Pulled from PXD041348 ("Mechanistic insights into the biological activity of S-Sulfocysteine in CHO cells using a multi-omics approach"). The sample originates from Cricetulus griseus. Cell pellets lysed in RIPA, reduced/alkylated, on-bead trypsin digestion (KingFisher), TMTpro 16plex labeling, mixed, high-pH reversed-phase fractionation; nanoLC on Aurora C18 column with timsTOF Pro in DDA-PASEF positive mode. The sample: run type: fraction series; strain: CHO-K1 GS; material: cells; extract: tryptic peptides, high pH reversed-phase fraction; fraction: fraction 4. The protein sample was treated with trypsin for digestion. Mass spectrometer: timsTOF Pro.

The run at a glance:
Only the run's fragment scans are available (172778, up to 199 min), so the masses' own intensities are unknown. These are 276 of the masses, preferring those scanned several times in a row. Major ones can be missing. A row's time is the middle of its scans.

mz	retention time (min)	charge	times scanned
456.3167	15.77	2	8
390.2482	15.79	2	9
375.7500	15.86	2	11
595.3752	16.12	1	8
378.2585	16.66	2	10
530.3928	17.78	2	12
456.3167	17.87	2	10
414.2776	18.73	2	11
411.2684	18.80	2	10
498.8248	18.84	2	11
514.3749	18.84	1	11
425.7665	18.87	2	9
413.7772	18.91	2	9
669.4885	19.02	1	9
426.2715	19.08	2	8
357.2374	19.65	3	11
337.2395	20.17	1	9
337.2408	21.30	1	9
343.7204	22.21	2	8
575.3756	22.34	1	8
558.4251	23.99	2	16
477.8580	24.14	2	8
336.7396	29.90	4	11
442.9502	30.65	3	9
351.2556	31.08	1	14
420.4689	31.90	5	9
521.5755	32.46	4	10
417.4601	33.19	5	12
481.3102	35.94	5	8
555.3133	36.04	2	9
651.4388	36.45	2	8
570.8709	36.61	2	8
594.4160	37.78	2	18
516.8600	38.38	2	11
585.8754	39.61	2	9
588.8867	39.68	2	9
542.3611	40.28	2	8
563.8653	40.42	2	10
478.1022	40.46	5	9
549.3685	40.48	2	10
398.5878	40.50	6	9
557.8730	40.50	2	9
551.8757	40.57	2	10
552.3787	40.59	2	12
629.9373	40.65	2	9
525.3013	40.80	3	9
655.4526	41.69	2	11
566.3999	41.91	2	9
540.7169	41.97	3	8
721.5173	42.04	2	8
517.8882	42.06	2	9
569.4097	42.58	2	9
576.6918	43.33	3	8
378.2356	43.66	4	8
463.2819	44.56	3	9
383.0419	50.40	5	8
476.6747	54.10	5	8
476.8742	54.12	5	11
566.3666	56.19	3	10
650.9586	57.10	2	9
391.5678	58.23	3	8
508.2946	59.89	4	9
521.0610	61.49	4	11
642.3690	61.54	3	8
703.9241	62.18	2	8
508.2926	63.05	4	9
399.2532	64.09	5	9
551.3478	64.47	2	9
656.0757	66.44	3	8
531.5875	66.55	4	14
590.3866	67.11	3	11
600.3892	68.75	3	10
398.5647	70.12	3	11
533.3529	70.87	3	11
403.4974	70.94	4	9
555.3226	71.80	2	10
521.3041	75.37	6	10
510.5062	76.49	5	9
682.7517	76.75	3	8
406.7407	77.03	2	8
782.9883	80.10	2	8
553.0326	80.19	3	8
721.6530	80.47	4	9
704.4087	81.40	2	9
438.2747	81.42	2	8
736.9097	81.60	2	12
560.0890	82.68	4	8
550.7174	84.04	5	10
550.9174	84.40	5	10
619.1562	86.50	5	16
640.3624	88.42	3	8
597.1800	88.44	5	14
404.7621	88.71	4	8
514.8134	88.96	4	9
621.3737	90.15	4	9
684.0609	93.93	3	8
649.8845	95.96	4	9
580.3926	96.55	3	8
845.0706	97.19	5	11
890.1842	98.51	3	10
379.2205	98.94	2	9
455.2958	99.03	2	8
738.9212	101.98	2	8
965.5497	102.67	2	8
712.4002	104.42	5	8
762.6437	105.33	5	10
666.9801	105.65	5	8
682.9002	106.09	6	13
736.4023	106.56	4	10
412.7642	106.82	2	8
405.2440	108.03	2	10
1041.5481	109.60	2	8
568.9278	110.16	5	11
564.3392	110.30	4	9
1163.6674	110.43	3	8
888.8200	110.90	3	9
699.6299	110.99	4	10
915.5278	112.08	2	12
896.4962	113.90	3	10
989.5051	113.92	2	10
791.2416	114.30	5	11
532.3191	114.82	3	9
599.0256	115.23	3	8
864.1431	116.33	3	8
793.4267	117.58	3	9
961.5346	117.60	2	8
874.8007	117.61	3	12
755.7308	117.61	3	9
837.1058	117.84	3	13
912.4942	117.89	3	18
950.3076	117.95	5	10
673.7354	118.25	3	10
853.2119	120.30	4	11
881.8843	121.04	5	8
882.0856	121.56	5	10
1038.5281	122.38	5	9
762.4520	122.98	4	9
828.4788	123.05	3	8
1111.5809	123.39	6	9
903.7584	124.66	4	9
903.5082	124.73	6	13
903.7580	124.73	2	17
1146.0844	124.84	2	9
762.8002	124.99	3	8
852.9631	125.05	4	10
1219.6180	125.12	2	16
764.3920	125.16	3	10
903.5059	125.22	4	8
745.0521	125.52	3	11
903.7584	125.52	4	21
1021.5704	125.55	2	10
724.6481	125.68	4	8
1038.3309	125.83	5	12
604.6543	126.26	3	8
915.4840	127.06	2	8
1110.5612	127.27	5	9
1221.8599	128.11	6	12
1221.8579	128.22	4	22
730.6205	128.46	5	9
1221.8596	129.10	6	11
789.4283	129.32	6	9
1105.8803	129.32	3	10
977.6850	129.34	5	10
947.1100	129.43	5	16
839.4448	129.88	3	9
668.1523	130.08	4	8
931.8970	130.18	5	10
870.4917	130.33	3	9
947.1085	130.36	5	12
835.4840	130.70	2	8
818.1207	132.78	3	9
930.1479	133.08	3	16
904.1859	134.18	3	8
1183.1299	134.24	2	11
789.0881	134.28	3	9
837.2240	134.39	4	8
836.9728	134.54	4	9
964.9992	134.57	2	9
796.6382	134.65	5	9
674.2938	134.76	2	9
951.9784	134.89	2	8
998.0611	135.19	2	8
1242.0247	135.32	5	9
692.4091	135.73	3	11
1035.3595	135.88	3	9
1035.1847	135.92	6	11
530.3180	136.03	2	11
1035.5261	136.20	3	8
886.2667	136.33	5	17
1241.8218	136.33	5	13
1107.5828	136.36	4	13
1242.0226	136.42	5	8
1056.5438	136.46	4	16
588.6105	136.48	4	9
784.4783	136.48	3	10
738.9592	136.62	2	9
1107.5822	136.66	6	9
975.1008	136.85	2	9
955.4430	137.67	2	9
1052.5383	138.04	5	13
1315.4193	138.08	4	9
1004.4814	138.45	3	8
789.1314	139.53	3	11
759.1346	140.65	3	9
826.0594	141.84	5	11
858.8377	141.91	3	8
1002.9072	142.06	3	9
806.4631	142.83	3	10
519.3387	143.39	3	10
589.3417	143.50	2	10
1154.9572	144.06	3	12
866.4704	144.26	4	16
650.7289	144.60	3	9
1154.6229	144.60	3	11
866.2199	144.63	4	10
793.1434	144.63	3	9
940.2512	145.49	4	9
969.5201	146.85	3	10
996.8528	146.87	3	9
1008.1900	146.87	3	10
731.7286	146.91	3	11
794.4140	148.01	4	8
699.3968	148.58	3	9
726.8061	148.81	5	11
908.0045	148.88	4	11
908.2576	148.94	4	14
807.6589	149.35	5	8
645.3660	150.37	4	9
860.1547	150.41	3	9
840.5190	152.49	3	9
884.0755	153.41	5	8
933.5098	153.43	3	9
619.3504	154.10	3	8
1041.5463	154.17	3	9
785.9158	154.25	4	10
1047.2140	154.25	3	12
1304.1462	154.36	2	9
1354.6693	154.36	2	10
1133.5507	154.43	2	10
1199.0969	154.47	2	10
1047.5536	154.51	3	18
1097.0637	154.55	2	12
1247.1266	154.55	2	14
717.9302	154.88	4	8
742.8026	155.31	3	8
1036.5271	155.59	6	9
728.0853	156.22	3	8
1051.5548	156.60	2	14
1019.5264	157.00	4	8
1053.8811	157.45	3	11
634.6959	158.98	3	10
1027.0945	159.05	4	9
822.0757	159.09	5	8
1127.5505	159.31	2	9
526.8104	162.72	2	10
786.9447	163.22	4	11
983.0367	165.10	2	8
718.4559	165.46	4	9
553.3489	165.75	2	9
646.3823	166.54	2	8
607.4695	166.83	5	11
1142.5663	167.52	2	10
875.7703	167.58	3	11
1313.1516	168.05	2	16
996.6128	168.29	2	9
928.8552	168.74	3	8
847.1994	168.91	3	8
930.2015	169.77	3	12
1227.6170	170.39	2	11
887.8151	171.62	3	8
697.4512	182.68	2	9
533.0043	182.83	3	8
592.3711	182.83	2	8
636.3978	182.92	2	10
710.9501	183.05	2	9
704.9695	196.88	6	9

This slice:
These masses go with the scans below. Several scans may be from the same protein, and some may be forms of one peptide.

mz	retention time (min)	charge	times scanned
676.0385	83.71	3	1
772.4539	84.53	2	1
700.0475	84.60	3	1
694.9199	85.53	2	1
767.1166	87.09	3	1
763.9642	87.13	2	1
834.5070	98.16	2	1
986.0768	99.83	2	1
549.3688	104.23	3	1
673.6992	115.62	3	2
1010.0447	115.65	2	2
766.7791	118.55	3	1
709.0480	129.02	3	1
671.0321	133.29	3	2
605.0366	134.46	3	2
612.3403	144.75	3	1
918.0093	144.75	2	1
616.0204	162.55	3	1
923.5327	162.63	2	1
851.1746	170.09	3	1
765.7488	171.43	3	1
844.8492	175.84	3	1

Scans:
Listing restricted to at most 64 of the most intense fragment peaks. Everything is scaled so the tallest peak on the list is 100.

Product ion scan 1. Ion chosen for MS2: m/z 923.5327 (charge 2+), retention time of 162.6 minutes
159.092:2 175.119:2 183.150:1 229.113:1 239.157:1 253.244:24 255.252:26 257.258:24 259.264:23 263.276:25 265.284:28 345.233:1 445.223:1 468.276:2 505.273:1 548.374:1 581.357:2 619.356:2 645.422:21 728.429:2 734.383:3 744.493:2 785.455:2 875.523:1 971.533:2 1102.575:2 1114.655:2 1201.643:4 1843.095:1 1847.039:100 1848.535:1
Peak annotations: 548.37 = y2 +PK(+304.21), 645.42 = y3 +P, 744.49 = y4 +V, 875.52 = y5 +M, 468.28 = b1 +(+304.21)-Y, 581.36 = b2 +L, 728.43 = b3 +F, 785.46 = b4 +G, 971.53 = b5 +W, 1102.58 = b6 +M, 1201.64 = b7 +V, 159.09 = immonium W
Sequence: (+304.21)-YLFGWMVPPK(+304.21)
Match probability: 0.90

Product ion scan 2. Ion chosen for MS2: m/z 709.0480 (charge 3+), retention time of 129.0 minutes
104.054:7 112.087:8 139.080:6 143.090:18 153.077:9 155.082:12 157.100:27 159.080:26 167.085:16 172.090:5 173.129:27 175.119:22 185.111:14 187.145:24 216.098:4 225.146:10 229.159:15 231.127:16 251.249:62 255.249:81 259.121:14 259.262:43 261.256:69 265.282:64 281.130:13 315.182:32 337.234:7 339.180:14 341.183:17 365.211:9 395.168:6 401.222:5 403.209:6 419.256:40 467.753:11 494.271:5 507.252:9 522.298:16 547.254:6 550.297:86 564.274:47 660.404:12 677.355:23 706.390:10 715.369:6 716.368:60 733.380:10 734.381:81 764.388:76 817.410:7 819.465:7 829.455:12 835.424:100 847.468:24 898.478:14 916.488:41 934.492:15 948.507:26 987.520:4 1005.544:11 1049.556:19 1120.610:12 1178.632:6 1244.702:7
Peak annotations: 175.12 = y1 +R, 507.25 = y5, 564.27 = y6 +G, 677.36 = y7 +L, 339.18 = y7++, 764.39 = y8 +S, 835.42 = y9 +A, 948.51 = y10 +L, 1049.56 = y11 +T, 419.26 = b1 +(+304.21)-N, 550.30 = b2 +M, 734.38 = b4 +PS, 847.47 = b5 +L, 934.49 = b6 +S, 1005.54 = b7 +A, 817.41 = y9-H2O, 716.37 = b4-H2O, 829.46 = b5-H2O, 916.49 = b6-H2O, 987.52 = b7-H2O, 522.30 = a2, 706.39 = a4, 819.47 = a5, 216.10 = internal GGT, 104.05 = immonium M, 112.09 = immonium R-NH3
Sequence: (+304.21)-NMPSLSAATLASLGGTSSR
Match probability: 0.99

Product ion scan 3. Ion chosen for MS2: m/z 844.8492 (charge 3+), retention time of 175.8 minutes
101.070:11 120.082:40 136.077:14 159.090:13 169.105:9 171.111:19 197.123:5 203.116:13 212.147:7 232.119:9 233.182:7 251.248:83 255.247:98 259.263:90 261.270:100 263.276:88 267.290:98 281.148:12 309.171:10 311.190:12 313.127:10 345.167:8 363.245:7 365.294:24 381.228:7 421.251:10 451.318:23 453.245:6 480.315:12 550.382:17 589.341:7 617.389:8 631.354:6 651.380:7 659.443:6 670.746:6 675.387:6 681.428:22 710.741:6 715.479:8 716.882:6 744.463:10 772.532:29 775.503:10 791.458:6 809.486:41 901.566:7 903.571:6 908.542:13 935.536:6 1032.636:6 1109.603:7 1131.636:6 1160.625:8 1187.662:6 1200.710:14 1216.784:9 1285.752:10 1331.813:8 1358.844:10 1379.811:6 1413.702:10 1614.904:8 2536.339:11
Peak annotations: 451.32 = y1 +K(+304.21), 550.38 = y2 +V, 681.43 = y3 +M, 809.49 = y4 +Q, 908.54 = y5 +V, 659.44 = b4, 772.53 = b5 +L, 901.57 = b6 +E, 1200.71 = b9 +GEL, 101.07 = immonium Q
Sequence: (+304.21)-GLLALEGELTPILVQMVK(+304.21)
Match probability: 0.90

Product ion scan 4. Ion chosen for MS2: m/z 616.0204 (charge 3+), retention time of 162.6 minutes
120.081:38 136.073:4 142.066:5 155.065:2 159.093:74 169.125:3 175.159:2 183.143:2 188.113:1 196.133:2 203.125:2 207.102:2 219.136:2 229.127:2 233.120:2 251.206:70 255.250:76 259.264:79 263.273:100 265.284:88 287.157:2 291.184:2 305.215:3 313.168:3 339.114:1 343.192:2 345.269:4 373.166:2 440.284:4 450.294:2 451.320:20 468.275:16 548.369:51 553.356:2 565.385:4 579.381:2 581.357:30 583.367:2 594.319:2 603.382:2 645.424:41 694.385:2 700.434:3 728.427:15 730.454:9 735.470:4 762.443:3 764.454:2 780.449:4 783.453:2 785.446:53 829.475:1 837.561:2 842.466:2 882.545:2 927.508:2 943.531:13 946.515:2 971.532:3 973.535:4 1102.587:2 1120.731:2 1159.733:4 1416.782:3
The same neutral mass as scan 1, at another charge and at about the same time. The peaks in common include scan 1's b1, b2, b3, b4, b5, y2 and y3.
Peak annotations: 451.32 = y1 +K(+304.21), 548.37 = y2 +P, 645.42 = y3 +P, 468.28 = b1 +(+304.21)-Y, 581.36 = b2 +L, 728.43 = b3 +F, 785.45 = b4 +G, 971.53 = b5 +W, 440.28 = a1, 553.36 = a2, 700.43 = a3, 943.53 = a5, 120.08 = immonium F, 136.07 = immonium Y, 159.09 = immonium W, 305.22 = intact tag
Sequence: (+304.21)-YLFGWMVPPK(+304.21)
Match probability: 0.99

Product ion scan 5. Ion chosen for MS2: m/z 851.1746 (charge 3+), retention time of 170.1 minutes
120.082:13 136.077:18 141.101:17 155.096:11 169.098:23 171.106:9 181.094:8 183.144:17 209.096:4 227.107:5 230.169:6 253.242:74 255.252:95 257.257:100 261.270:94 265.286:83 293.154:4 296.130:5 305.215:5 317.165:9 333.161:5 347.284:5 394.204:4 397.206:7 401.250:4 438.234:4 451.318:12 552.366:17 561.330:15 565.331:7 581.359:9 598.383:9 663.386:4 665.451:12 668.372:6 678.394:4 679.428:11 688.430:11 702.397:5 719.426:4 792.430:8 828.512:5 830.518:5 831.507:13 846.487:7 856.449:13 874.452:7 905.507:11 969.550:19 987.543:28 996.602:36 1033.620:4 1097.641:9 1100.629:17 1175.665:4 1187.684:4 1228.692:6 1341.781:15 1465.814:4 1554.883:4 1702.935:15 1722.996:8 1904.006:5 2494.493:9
Peak annotations: 451.32 = y1 +K(+304.21), 552.37 = y2 +T, 665.45 = y3 +I, 828.51 = y4 +Y, 996.60 = y6 +PA, 1097.64 = y7 +T, 561.33 = b2 +(+304.21)-QQ, 874.45 = b5 +PES, 987.54 = b6 +L, 1100.63 = b7 +L, 1228.69 = b8 +Q, 1341.78 = b9 +L, 830.52 = y12-H2O++, 856.45 = b5-H2O, 136.08 = immonium Y, 305.22 = intact tag
Sequence: (+304.21)-QQPESLLQLLTPAYITK(+304.21)
Match probability: 0.99

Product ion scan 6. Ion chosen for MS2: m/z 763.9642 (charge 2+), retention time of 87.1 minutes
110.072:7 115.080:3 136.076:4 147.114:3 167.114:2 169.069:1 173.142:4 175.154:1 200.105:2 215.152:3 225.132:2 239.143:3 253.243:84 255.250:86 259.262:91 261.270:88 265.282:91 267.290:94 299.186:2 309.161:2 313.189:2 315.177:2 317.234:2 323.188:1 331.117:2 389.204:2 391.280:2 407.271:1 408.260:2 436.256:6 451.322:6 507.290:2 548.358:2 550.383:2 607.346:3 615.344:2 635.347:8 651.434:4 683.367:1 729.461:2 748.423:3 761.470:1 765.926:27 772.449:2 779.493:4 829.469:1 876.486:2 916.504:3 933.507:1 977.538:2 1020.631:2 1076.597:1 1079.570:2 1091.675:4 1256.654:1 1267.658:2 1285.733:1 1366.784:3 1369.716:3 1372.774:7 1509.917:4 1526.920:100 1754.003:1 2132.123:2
Peak annotations: 451.32 = y1 +K(+304.21), 550.38 = y2 +V, 651.43 = y3 +T, 779.49 = y4 +Q, 1020.63 = y6 +QI, 1091.68 = y7 +A, 436.26 = b1 +(+304.21)-M, 507.29 = b2 +A, 635.35 = b3 +Q, 748.42 = b4 +I, 876.49 = b5 +Q, 977.54 = b6 +T, 1076.60 = b7 +V, 761.47 = y4-H2O, 408.26 = a1, 607.35 = a3, 1526.92 = precursor
Sequence: (+304.21)-MAQIQTVK(+304.21)
Match probability: 0.90

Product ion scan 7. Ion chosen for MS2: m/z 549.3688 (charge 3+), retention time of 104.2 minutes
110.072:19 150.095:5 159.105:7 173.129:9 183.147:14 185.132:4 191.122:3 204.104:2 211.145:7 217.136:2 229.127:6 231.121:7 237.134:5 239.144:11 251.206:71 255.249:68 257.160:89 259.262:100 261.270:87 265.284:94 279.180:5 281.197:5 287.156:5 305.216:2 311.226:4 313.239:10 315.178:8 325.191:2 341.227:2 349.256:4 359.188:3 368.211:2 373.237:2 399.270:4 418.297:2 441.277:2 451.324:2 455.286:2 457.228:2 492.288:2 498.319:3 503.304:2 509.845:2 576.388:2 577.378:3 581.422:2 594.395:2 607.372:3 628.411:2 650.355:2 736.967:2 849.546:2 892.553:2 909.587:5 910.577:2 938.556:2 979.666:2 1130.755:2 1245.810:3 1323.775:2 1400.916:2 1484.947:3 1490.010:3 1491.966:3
Peak annotations: 628.41 = y5, 909.59 = y8 +PIA, 509.85 = b4++, 1245.81 = b6 +LN, 892.55 = y8-NH3, 305.22 = intact tag
Sequence: (+304.21)-K(+304.21)PIALNIIR
Match probability: 0.90

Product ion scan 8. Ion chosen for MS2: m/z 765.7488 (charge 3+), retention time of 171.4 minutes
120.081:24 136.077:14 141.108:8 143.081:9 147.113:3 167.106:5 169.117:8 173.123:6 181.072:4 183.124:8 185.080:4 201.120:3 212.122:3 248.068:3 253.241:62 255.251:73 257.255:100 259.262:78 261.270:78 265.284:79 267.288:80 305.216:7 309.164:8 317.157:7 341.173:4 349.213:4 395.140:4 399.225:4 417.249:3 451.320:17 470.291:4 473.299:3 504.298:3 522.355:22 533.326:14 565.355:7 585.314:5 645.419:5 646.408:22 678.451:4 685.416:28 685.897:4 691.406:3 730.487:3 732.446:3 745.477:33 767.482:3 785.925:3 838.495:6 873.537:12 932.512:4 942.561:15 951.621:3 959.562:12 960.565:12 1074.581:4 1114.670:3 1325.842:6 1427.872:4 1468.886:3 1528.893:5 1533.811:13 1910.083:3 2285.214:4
Peak annotations: 451.32 = y1 +K(+304.21), 522.36 = y2 +A, 685.42 = y3 +Y, 533.33 = b2 +(+304.21)-LD, 646.41 = b3 +L, 745.48 = b4 +V, 873.54 = b5 +Q, 960.57 = b6 +S, 942.56 = b6-H2O, 1074.58 = b7-NH3, 136.08 = immonium Y, 305.22 = intact tag
Sequence: (+304.21)-LDLVQSMMDC(+57.02)LYAK(+304.21)
Match probability: 0.90

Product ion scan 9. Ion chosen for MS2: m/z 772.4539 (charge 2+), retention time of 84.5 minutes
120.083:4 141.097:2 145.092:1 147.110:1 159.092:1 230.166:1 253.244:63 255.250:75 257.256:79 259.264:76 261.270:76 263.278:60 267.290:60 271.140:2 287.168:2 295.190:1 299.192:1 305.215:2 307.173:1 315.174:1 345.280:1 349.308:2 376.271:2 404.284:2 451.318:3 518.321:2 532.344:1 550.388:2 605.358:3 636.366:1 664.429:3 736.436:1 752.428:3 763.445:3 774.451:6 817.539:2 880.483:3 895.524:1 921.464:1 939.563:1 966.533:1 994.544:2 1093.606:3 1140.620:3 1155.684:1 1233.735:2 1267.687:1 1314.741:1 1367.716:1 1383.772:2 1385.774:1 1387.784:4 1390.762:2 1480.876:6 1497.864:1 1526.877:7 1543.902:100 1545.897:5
Peak annotations: 451.32 = y1 +K(+304.21), 550.39 = y2 +V, 664.43 = y3 +N, 939.56 = y5 +FQ, 1140.62 = y7 +NS, 404.28 = b1 +(+304.21)-V, 518.32 = b2 +N, 605.36 = b3 +S, 752.43 = b4 +F, 880.48 = b5 +Q, 994.54 = b6 +N, 1093.61 = b7 +V, 966.53 = a6, 763.45 = precursor-H2O++, 1543.90 = precursor, 120.08 = immonium F, 305.22 = intact tag
Sequence: (+304.21)-VNSFQNVK(+304.21)
Match probability: 0.90

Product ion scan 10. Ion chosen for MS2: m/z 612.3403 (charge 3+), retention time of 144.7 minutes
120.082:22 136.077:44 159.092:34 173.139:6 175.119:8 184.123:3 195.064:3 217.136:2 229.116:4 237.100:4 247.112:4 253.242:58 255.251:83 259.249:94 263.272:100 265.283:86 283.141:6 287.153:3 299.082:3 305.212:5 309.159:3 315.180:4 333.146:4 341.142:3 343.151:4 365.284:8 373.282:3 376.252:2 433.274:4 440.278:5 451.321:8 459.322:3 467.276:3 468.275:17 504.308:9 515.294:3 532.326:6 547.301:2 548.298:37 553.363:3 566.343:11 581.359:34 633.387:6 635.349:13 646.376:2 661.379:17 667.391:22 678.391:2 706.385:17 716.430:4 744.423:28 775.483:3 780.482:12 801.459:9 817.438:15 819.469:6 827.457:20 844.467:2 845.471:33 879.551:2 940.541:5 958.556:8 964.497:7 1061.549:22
Peak annotations: 175.12 = y1 +R, 532.33 = y4 +PIF, 646.38 = y5 +N, 817.44 = y7 +GN, 964.50 = y8 +F, 1061.55 = y9 +P, 433.27 = b1 +(+304.21)-Q, 548.30 = b2 +D, 661.38 = b3 +I, 515.29 = y4-NH3, 315.18 = y5-NH3++, 633.39 = a3, 120.08 = immonium F, 305.21 = intact tag
Sequence: (+304.21)-QDIIPFGNNPIFR
Match probability: 0.99

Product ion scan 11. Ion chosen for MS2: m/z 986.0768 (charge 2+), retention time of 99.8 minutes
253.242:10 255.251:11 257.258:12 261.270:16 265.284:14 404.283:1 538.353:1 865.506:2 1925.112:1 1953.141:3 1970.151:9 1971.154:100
Peak annotations: 538.35 = y2 +SK(+304.21), 865.51 = y5 +QQA, 404.28 = b1 +(+304.21)-V, 1971.15 = precursor
Sequence: (+304.21)-VFQVQTVQQASK(+304.21)
Match probability: 0.90

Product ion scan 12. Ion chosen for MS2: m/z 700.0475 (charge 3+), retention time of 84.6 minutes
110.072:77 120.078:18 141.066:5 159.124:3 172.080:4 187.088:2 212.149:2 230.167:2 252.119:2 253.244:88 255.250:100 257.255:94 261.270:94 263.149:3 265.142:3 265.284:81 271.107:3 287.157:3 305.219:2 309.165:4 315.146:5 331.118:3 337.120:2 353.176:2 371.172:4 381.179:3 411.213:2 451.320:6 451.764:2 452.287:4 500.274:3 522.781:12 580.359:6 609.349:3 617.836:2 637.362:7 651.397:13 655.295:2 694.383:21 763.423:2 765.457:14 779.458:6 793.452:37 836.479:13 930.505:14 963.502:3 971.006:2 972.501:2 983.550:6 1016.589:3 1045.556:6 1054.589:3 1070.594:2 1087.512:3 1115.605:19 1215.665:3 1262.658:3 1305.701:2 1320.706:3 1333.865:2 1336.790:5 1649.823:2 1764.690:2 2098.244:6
Peak annotations: 451.32 = y1 +K(+304.21), 580.36 = y2 +E, 651.40 = y3 +A, 779.46 = y4 +Q, 836.48 = y5 +G, 983.55 = y6 +F, 1054.59 = y7 +A, 1305.70 = y9 +HN, 452.29 = b1 +(+304.21)-F, 637.36 = b3 +GQ, 694.38 = b4 +G, 793.45 = b5 +V, 930.51 = b6 +H, 522.78 = b7++ +N, 1115.61 = b8 +A, 1262.66 = b9 +F, 765.46 = a5, 110.07 = immonium H, 120.08 = immonium F
Sequence: (+304.21)-FGQGVHNAFGQAEK(+304.21)
Match probability: 0.99

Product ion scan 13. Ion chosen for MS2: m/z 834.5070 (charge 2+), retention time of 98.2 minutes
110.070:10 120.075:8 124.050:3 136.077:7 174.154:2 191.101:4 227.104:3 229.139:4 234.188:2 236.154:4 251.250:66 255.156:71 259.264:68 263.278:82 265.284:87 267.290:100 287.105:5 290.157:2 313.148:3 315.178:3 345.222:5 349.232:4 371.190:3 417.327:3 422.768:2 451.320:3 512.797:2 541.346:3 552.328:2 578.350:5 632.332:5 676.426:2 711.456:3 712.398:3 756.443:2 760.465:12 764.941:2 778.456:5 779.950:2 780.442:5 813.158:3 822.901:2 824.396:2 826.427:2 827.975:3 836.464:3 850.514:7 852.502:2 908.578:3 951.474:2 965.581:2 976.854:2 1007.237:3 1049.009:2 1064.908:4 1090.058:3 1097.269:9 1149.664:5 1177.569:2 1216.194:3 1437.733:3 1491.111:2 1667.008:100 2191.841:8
Peak annotations: none
Sequence: unknown

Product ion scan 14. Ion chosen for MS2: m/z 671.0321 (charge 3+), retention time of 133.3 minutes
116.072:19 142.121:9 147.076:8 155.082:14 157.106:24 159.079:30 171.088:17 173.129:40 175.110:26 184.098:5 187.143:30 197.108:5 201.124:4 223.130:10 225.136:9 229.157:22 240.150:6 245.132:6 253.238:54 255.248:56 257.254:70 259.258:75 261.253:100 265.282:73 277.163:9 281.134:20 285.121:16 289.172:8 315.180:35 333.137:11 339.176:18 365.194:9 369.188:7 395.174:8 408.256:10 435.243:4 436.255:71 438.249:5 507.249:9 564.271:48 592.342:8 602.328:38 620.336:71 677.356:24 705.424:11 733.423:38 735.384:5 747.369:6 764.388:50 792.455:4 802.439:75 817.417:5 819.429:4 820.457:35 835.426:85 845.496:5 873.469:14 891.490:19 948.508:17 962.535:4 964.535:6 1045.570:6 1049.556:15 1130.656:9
Relative to scan 2, this peptide measures about 114.05 Da lighter. Recurring here: scan 2's y5, y6, y7, y8, y9, y10 and y11. Shifted by that mass: scan 2's b2 to 436.26 (b1 here), b4 to 620.34 (b3 here), b5 to 733.42 (b4 here), b6 to 820.46 (b5 here), b7 to 891.49 (b6 here).
Peak annotations: 507.25 = y5, 564.27 = y6 +G, 677.36 = y7 +L, 764.39 = y8 +S, 835.43 = y9 +A, 948.51 = y10 +L, 1049.56 = y11 +T, 436.26 = b1 +(+304.21)-M, 620.34 = b3 +PS, 733.42 = b4 +L, 820.46 = b5 +S, 891.49 = b6 +A, 962.54 = b7 +A, 747.37 = y8-NH3, 817.42 = y9-H2O, 602.33 = b3-H2O, 802.44 = b5-H2O, 1045.57 = b8-H2O, 408.26 = a1, 592.34 = a3, 705.42 = a4, 792.46 = a5, 173.13 = internal SL-CO, 201.12 = internal SL, 333.14 = internal GTSS
Sequence: (+304.21)-MPSLSAATLASLGGTSSR
Match probability: 0.99

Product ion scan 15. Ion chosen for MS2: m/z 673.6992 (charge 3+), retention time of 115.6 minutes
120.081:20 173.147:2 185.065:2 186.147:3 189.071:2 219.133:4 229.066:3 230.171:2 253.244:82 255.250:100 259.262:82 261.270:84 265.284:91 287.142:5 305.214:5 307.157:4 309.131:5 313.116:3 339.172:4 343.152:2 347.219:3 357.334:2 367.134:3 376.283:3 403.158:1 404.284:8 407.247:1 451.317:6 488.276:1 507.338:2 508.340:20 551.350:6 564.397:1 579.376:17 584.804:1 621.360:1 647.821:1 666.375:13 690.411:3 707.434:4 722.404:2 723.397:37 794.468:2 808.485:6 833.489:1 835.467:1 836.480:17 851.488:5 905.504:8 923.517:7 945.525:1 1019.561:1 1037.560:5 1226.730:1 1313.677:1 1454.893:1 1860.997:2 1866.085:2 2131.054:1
Peak annotations: 451.32 = y1 +K(+304.21), 508.34 = y2 +G, 579.38 = y3 +A, 707.43 = y4 +Q, 794.47 = y5 +S, 851.49 = y6 +G, 404.28 = b1 +(+304.21)-V, 551.35 = b2 +F, 666.38 = b3 +D, 723.40 = b4 +G, 836.48 = b5 +L, 923.52 = b6 +S, 1037.56 = b7 +N, 690.41 = y4-NH3, 905.50 = b6-H2O, 376.28 = a1, 808.49 = a5, 120.08 = immonium F, 305.21 = intact tag
Sequence: (+304.21)-VFDGLSNMGSQAGK(+304.21)
Match probability: 0.99

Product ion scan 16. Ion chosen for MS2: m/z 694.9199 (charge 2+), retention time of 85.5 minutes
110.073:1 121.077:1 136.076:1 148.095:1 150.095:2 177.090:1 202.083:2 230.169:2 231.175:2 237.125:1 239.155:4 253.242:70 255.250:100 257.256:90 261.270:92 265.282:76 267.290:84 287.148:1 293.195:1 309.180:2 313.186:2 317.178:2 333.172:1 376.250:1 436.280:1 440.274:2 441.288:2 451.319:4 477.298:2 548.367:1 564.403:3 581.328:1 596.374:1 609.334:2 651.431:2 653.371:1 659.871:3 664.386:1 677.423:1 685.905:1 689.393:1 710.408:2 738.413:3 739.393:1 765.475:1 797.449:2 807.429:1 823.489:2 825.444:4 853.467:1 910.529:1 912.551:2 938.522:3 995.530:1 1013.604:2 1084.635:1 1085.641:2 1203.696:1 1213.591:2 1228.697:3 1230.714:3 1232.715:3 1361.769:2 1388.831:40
Peak annotations: 451.32 = y1 +K(+304.21), 564.40 = y2 +I, 651.43 = y3 +S, 765.48 = y4 +N, 912.55 = y5 +F, 1013.60 = y6 +T, 376.25 = b1 +(+304.21)-A, 477.30 = b2 +T, 738.41 = b4 +FN, 825.44 = b5 +S, 938.52 = b6 +I, 807.43 = b5-H2O, 596.37 = a3, 797.45 = a5, 910.53 = a6, 685.91 = precursor-H2O++, 1388.83 = precursor
Sequence: (+304.21)-ATFNSIK(+304.21)
Match probability: 0.90

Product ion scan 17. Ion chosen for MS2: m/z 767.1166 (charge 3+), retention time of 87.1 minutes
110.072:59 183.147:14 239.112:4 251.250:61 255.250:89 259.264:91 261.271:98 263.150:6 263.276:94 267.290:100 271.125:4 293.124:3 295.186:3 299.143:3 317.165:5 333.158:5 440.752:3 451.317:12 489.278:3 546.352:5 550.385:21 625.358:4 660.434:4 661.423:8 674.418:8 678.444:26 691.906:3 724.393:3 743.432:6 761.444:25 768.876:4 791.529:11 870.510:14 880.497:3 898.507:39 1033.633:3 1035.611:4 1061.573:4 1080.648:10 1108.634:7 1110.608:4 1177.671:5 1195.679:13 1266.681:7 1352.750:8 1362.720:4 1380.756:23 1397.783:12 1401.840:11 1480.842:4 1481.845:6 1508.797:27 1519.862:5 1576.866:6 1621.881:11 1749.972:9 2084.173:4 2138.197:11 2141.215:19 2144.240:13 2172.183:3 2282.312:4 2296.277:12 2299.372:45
Peak annotations: 451.32 = y1 +K(+304.21), 550.39 = y2 +V, 678.44 = y3 +Q, 791.53 = y4 +I, 1033.63 = y6 +NQ, 1401.84 = y10, 546.35 = b2 +(+304.21)-LQ, 674.42 = b3 +Q, 761.44 = b4 +S, 898.51 = b5 +H, 1108.63 = b7 +PL, 1195.68 = b8 +S, 1380.76 = b10 +AN, 1508.80 = b11 +Q, 1621.88 = b12 +I, 1749.97 = b13 +Q, 660.43 = y3-H2O, 661.42 = y3-NH3, 743.43 = b4-H2O, 880.50 = b5-H2O, 440.75 = b5-H2O++, 489.28 = b6-H2O++, 1177.67 = b8-H2O, 625.36 = b9-NH3++, 1362.72 = b10-H2O, 870.51 = a5, 1080.65 = a7, 1352.75 = a10, 110.07 = immonium H
Sequence: (+304.21)-LQQSHPLSANQIQVK(+304.21)
Match probability: 0.99

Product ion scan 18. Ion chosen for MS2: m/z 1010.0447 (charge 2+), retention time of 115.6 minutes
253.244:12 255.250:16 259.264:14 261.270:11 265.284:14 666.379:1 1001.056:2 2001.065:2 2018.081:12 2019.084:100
Peak annotations: 666.38 = b3 +(+304.21)-VFD, 1001.06 = precursor-H2O++, 2019.08 = precursor
Sequence: (+304.21)-VFDGLSNMGSQAGK(+304.21)
Match probability: 0.60

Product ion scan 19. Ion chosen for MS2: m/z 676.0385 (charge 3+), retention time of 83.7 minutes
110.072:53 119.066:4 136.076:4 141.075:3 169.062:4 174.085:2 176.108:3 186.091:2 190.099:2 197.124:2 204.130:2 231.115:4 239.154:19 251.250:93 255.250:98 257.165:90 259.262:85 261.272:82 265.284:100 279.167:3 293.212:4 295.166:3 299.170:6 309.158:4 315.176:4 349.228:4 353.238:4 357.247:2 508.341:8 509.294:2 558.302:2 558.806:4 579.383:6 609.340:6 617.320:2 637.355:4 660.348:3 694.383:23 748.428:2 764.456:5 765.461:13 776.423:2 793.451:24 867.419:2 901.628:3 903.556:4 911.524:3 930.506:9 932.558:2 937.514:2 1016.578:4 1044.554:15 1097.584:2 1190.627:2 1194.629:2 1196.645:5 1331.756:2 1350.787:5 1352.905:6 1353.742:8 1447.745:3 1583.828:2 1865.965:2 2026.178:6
Peak annotations: 508.34 = y2 +GK(+304.21), 579.38 = y3 +A, 764.46 = y5 +GQ, 911.52 = y6 +F, 637.36 = b3 +(+304.21)-FGQ, 694.38 = b4 +G, 793.45 = b5 +V, 930.51 = b6 +H, 1044.55 = b7 +N, 558.30 = b8++ +A, 660.35 = b10++ +FG, 1447.75 = b11 +Q, 776.42 = b5-NH3, 1097.58 = b8-H2O, 765.46 = a5, 110.07 = immonium H
Sequence: (+304.21)-FGQGVHNAFGQAGK(+304.21)
Match probability: 0.99

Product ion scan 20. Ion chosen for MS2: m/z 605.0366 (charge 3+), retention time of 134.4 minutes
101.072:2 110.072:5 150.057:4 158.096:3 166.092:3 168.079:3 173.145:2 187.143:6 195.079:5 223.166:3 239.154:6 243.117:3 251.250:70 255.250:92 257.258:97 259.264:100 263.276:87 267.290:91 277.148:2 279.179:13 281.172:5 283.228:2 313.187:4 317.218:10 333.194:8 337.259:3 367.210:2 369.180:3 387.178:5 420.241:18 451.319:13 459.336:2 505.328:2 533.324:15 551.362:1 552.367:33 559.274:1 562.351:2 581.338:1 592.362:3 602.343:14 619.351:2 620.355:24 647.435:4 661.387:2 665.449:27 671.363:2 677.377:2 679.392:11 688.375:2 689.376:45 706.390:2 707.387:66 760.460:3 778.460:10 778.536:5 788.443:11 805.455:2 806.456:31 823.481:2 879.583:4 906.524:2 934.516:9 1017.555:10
Peak annotations: 451.32 = y1 +K(+304.21), 552.37 = y2 +T, 665.45 = y3 +L, 778.54 = y4 +L, 879.58 = y5 +T, 420.24 = b1 +(+304.21)-D, 533.32 = b2 +L, 620.36 = b3 +S, 707.39 = b4 +S, 806.46 = b5 +V, 934.52 = b6 +Q, 647.44 = y3-H2O, 602.34 = b3-H2O, 689.38 = b4-H2O, 788.44 = b5-H2O, 1017.56 = b7-H2O, 505.33 = a2, 592.36 = a3, 679.39 = a4, 778.46 = a5, 906.52 = a6, 101.07 = immonium Q
Sequence: (+304.21)-DLSSVQTLLTK(+304.21)
Match probability: 0.99

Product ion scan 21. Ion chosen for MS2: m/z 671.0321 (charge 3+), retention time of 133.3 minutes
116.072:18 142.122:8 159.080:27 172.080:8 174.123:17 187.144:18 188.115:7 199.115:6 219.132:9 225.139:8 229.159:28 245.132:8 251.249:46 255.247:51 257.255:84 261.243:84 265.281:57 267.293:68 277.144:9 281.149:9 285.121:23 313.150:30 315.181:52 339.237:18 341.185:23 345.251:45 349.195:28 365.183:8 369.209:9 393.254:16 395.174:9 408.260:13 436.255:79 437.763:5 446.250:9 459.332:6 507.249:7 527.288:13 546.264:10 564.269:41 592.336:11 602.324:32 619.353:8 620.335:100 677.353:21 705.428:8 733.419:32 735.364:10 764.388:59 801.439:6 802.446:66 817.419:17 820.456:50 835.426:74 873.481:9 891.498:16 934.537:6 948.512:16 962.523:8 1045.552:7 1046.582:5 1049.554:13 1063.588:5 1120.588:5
The same precursor as scan 14 and at about the same time. The peaks in common include that scan's b7, y5, y6, y7, y8, y9, y10 and y11.
Peak annotations: 507.25 = y5, 564.27 = y6 +G, 677.35 = y7 +L, 764.39 = y8 +S, 835.43 = y9 +A, 948.51 = y10 +L, 1049.55 = y11 +T, 1120.59 = y12 +A, 436.26 = b1 +(+304.21)-M, 620.34 = b3 +PS, 733.42 = b4 +L, 820.46 = b5 +S, 891.50 = b6 +A, 962.52 = b7 +A, 1063.59 = b8 +T, 546.26 = y6-H2O, 817.42 = y9-H2O, 602.32 = b3-H2O, 802.45 = b5-H2O, 873.48 = b6-H2O, 1045.55 = b8-H2O, 408.26 = a1, 592.34 = a3, 705.43 = a4, 934.54 = a7
Sequence: (+304.21)-MPSLSAATLASLGGTSSR
Match probability: 0.99

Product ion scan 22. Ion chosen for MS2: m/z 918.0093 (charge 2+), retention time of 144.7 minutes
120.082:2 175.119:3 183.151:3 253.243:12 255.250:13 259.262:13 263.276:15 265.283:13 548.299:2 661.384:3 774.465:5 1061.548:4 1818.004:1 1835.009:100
Same neutral mass as scan 10, at another charge and at about the same time. The peaks in common include that scan's b2, b3, y1 and y9.
Peak annotations: 175.12 = y1 +R, 1061.55 = y9, 548.30 = b2 +(+304.21)-QD, 661.38 = b3 +I, 774.47 = b4 +I, 1835.01 = precursor, 120.08 = immonium F
Sequence: (+304.21)-QDIIPFGNNPIFR
Match probability: 0.90

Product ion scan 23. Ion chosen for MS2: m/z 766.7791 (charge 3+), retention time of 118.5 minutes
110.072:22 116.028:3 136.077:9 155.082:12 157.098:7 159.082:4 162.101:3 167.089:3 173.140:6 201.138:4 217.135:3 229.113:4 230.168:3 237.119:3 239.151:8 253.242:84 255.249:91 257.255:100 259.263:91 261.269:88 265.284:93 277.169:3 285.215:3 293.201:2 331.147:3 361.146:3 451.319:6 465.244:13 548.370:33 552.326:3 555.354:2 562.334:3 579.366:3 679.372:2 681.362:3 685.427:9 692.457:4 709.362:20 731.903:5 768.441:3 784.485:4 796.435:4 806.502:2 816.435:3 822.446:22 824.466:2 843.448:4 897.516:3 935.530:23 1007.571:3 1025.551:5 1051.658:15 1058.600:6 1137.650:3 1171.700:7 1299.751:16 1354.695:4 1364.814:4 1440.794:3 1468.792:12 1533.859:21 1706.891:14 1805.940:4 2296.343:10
Peak annotations: 451.32 = y1 +K(+304.21), 548.37 = y2 +P, 685.43 = y3 +H, 1051.66 = y7, 465.24 = b1 +(+304.21)-C(+57.02), 709.36 = b3 +PF, 822.45 = b4 +I, 935.53 = b5 +L, 681.36 = a3, 110.07 = immonium H
Sequence: (+304.21)-C(+57.02)PFILPSQPGLVHPK(+304.21)
Match probability: 0.99

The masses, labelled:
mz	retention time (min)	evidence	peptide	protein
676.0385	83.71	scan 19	(+304.21)-FGQGVHNAFGQAGK(+304.21)	Sbsn
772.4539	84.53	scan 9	(+304.21)-VNSFQNVK(+304.21)	YLP motif-containing protein 1 (G3I935)
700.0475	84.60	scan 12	(+304.21)-FGQGVHNAFGQAEK(+304.21)	Sbsn
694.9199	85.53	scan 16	(+304.21)-ATFNSIK(+304.21)	Sptan1
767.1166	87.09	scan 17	(+304.21)-LQQSHPLSANQIQVK(+304.21)	Sptan1
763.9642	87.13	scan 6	(+304.21)-MAQIQTVK(+304.21)	Lxn
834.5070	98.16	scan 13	no label	-
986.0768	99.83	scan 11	(+304.21)-VFQVQTVQQASK(+304.21)	Lxn
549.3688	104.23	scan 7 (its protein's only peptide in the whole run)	(+304.21)-K(+304.21)PIALNIIR	Bromodomain adjacent to zinc finger domain protein 1A (A0A061I383) (rests on one peptide)
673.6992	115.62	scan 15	(+304.21)-VFDGLSNMGSQAGK(+304.21)	Sbsn
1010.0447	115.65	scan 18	(+304.21)-VFDGLSNMGSQAGK(+304.21) (uncertain)	Sbsn, if the peptide is right
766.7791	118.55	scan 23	(+304.21)-C(+57.02)PFILPSQPGLVHPK(+304.21)	Dhcr24
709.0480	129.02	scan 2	(+304.21)-NMPSLSAATLASLGGTSSR	Lrrfip1
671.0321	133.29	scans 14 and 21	(+304.21)-MPSLSAATLASLGGTSSR	Lrrfip1
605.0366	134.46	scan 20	(+304.21)-DLSSVQTLLTK(+304.21)	Sptan1
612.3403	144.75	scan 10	(+304.21)-QDIIPFGNNPIFR	Dhcr24
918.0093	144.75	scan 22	(+304.21)-QDIIPFGNNPIFR	Dhcr24
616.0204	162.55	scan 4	(+304.21)-YLFGWMVPPK(+304.21)	Dhcr24
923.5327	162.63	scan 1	(+304.21)-YLFGWMVPPK(+304.21)	Dhcr24
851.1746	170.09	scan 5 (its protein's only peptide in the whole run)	(+304.21)-QQPESLLQLLTPAYITK(+304.21)	Sentrin-specific protease 8 (A0A8C2MYZ1) (rests on one peptide)
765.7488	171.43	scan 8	(+304.21)-LDLVQSMMDC(+57.02)LYAK(+304.21)	YLP motif-containing protein 1 (G3I935)
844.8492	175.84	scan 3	(+304.21)-GLLALEGELTPILVQMVK(+304.21)	Ppip5k2

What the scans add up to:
- Scans 1, 4, 10, 22 and 23: 3 peptides of Delta(24)-sterol reductase (Dhcr24, A0A8C2N0T1). These scans cover residues 340-362 and 413-427 of its 516 residues.
- Scans 2, 14 and 21: 2 peptides of Leucine-rich repeat flightless-interacting protein 1 isoform X16 (Lrrfip1, A0A9J7K4B1). These scans cover residues 97-115 of its 844 residues.
- Scans 6 and 11: 2 peptides of Latexin (Lxn, G3I519). These scans cover residues 31-42 and 160-167 of its 222 residues.
- Scans 8 and 9: 2 peptides of YLP motif-containing protein 1 (I79_020077, G3I935). These scans cover residues 90-103 and 339-346 of its 1940 residues.
- Scans 12, 15 and 19: 3 peptides of Suprabasin (Sbsn, A0A9J7K1L0). These scans cover residues 68-81, 285-298 and 321-334 of its 587 residues. Scan 18 may belong here too.
- Scans 16, 17 and 20: 3 peptides of Spectrin alpha chain, non-erythrocytic 1 (Sptan1, A0A8C2QFY8). These scans cover residues 321-335, 1203-1209 and 2012-2022 of its 2498 residues.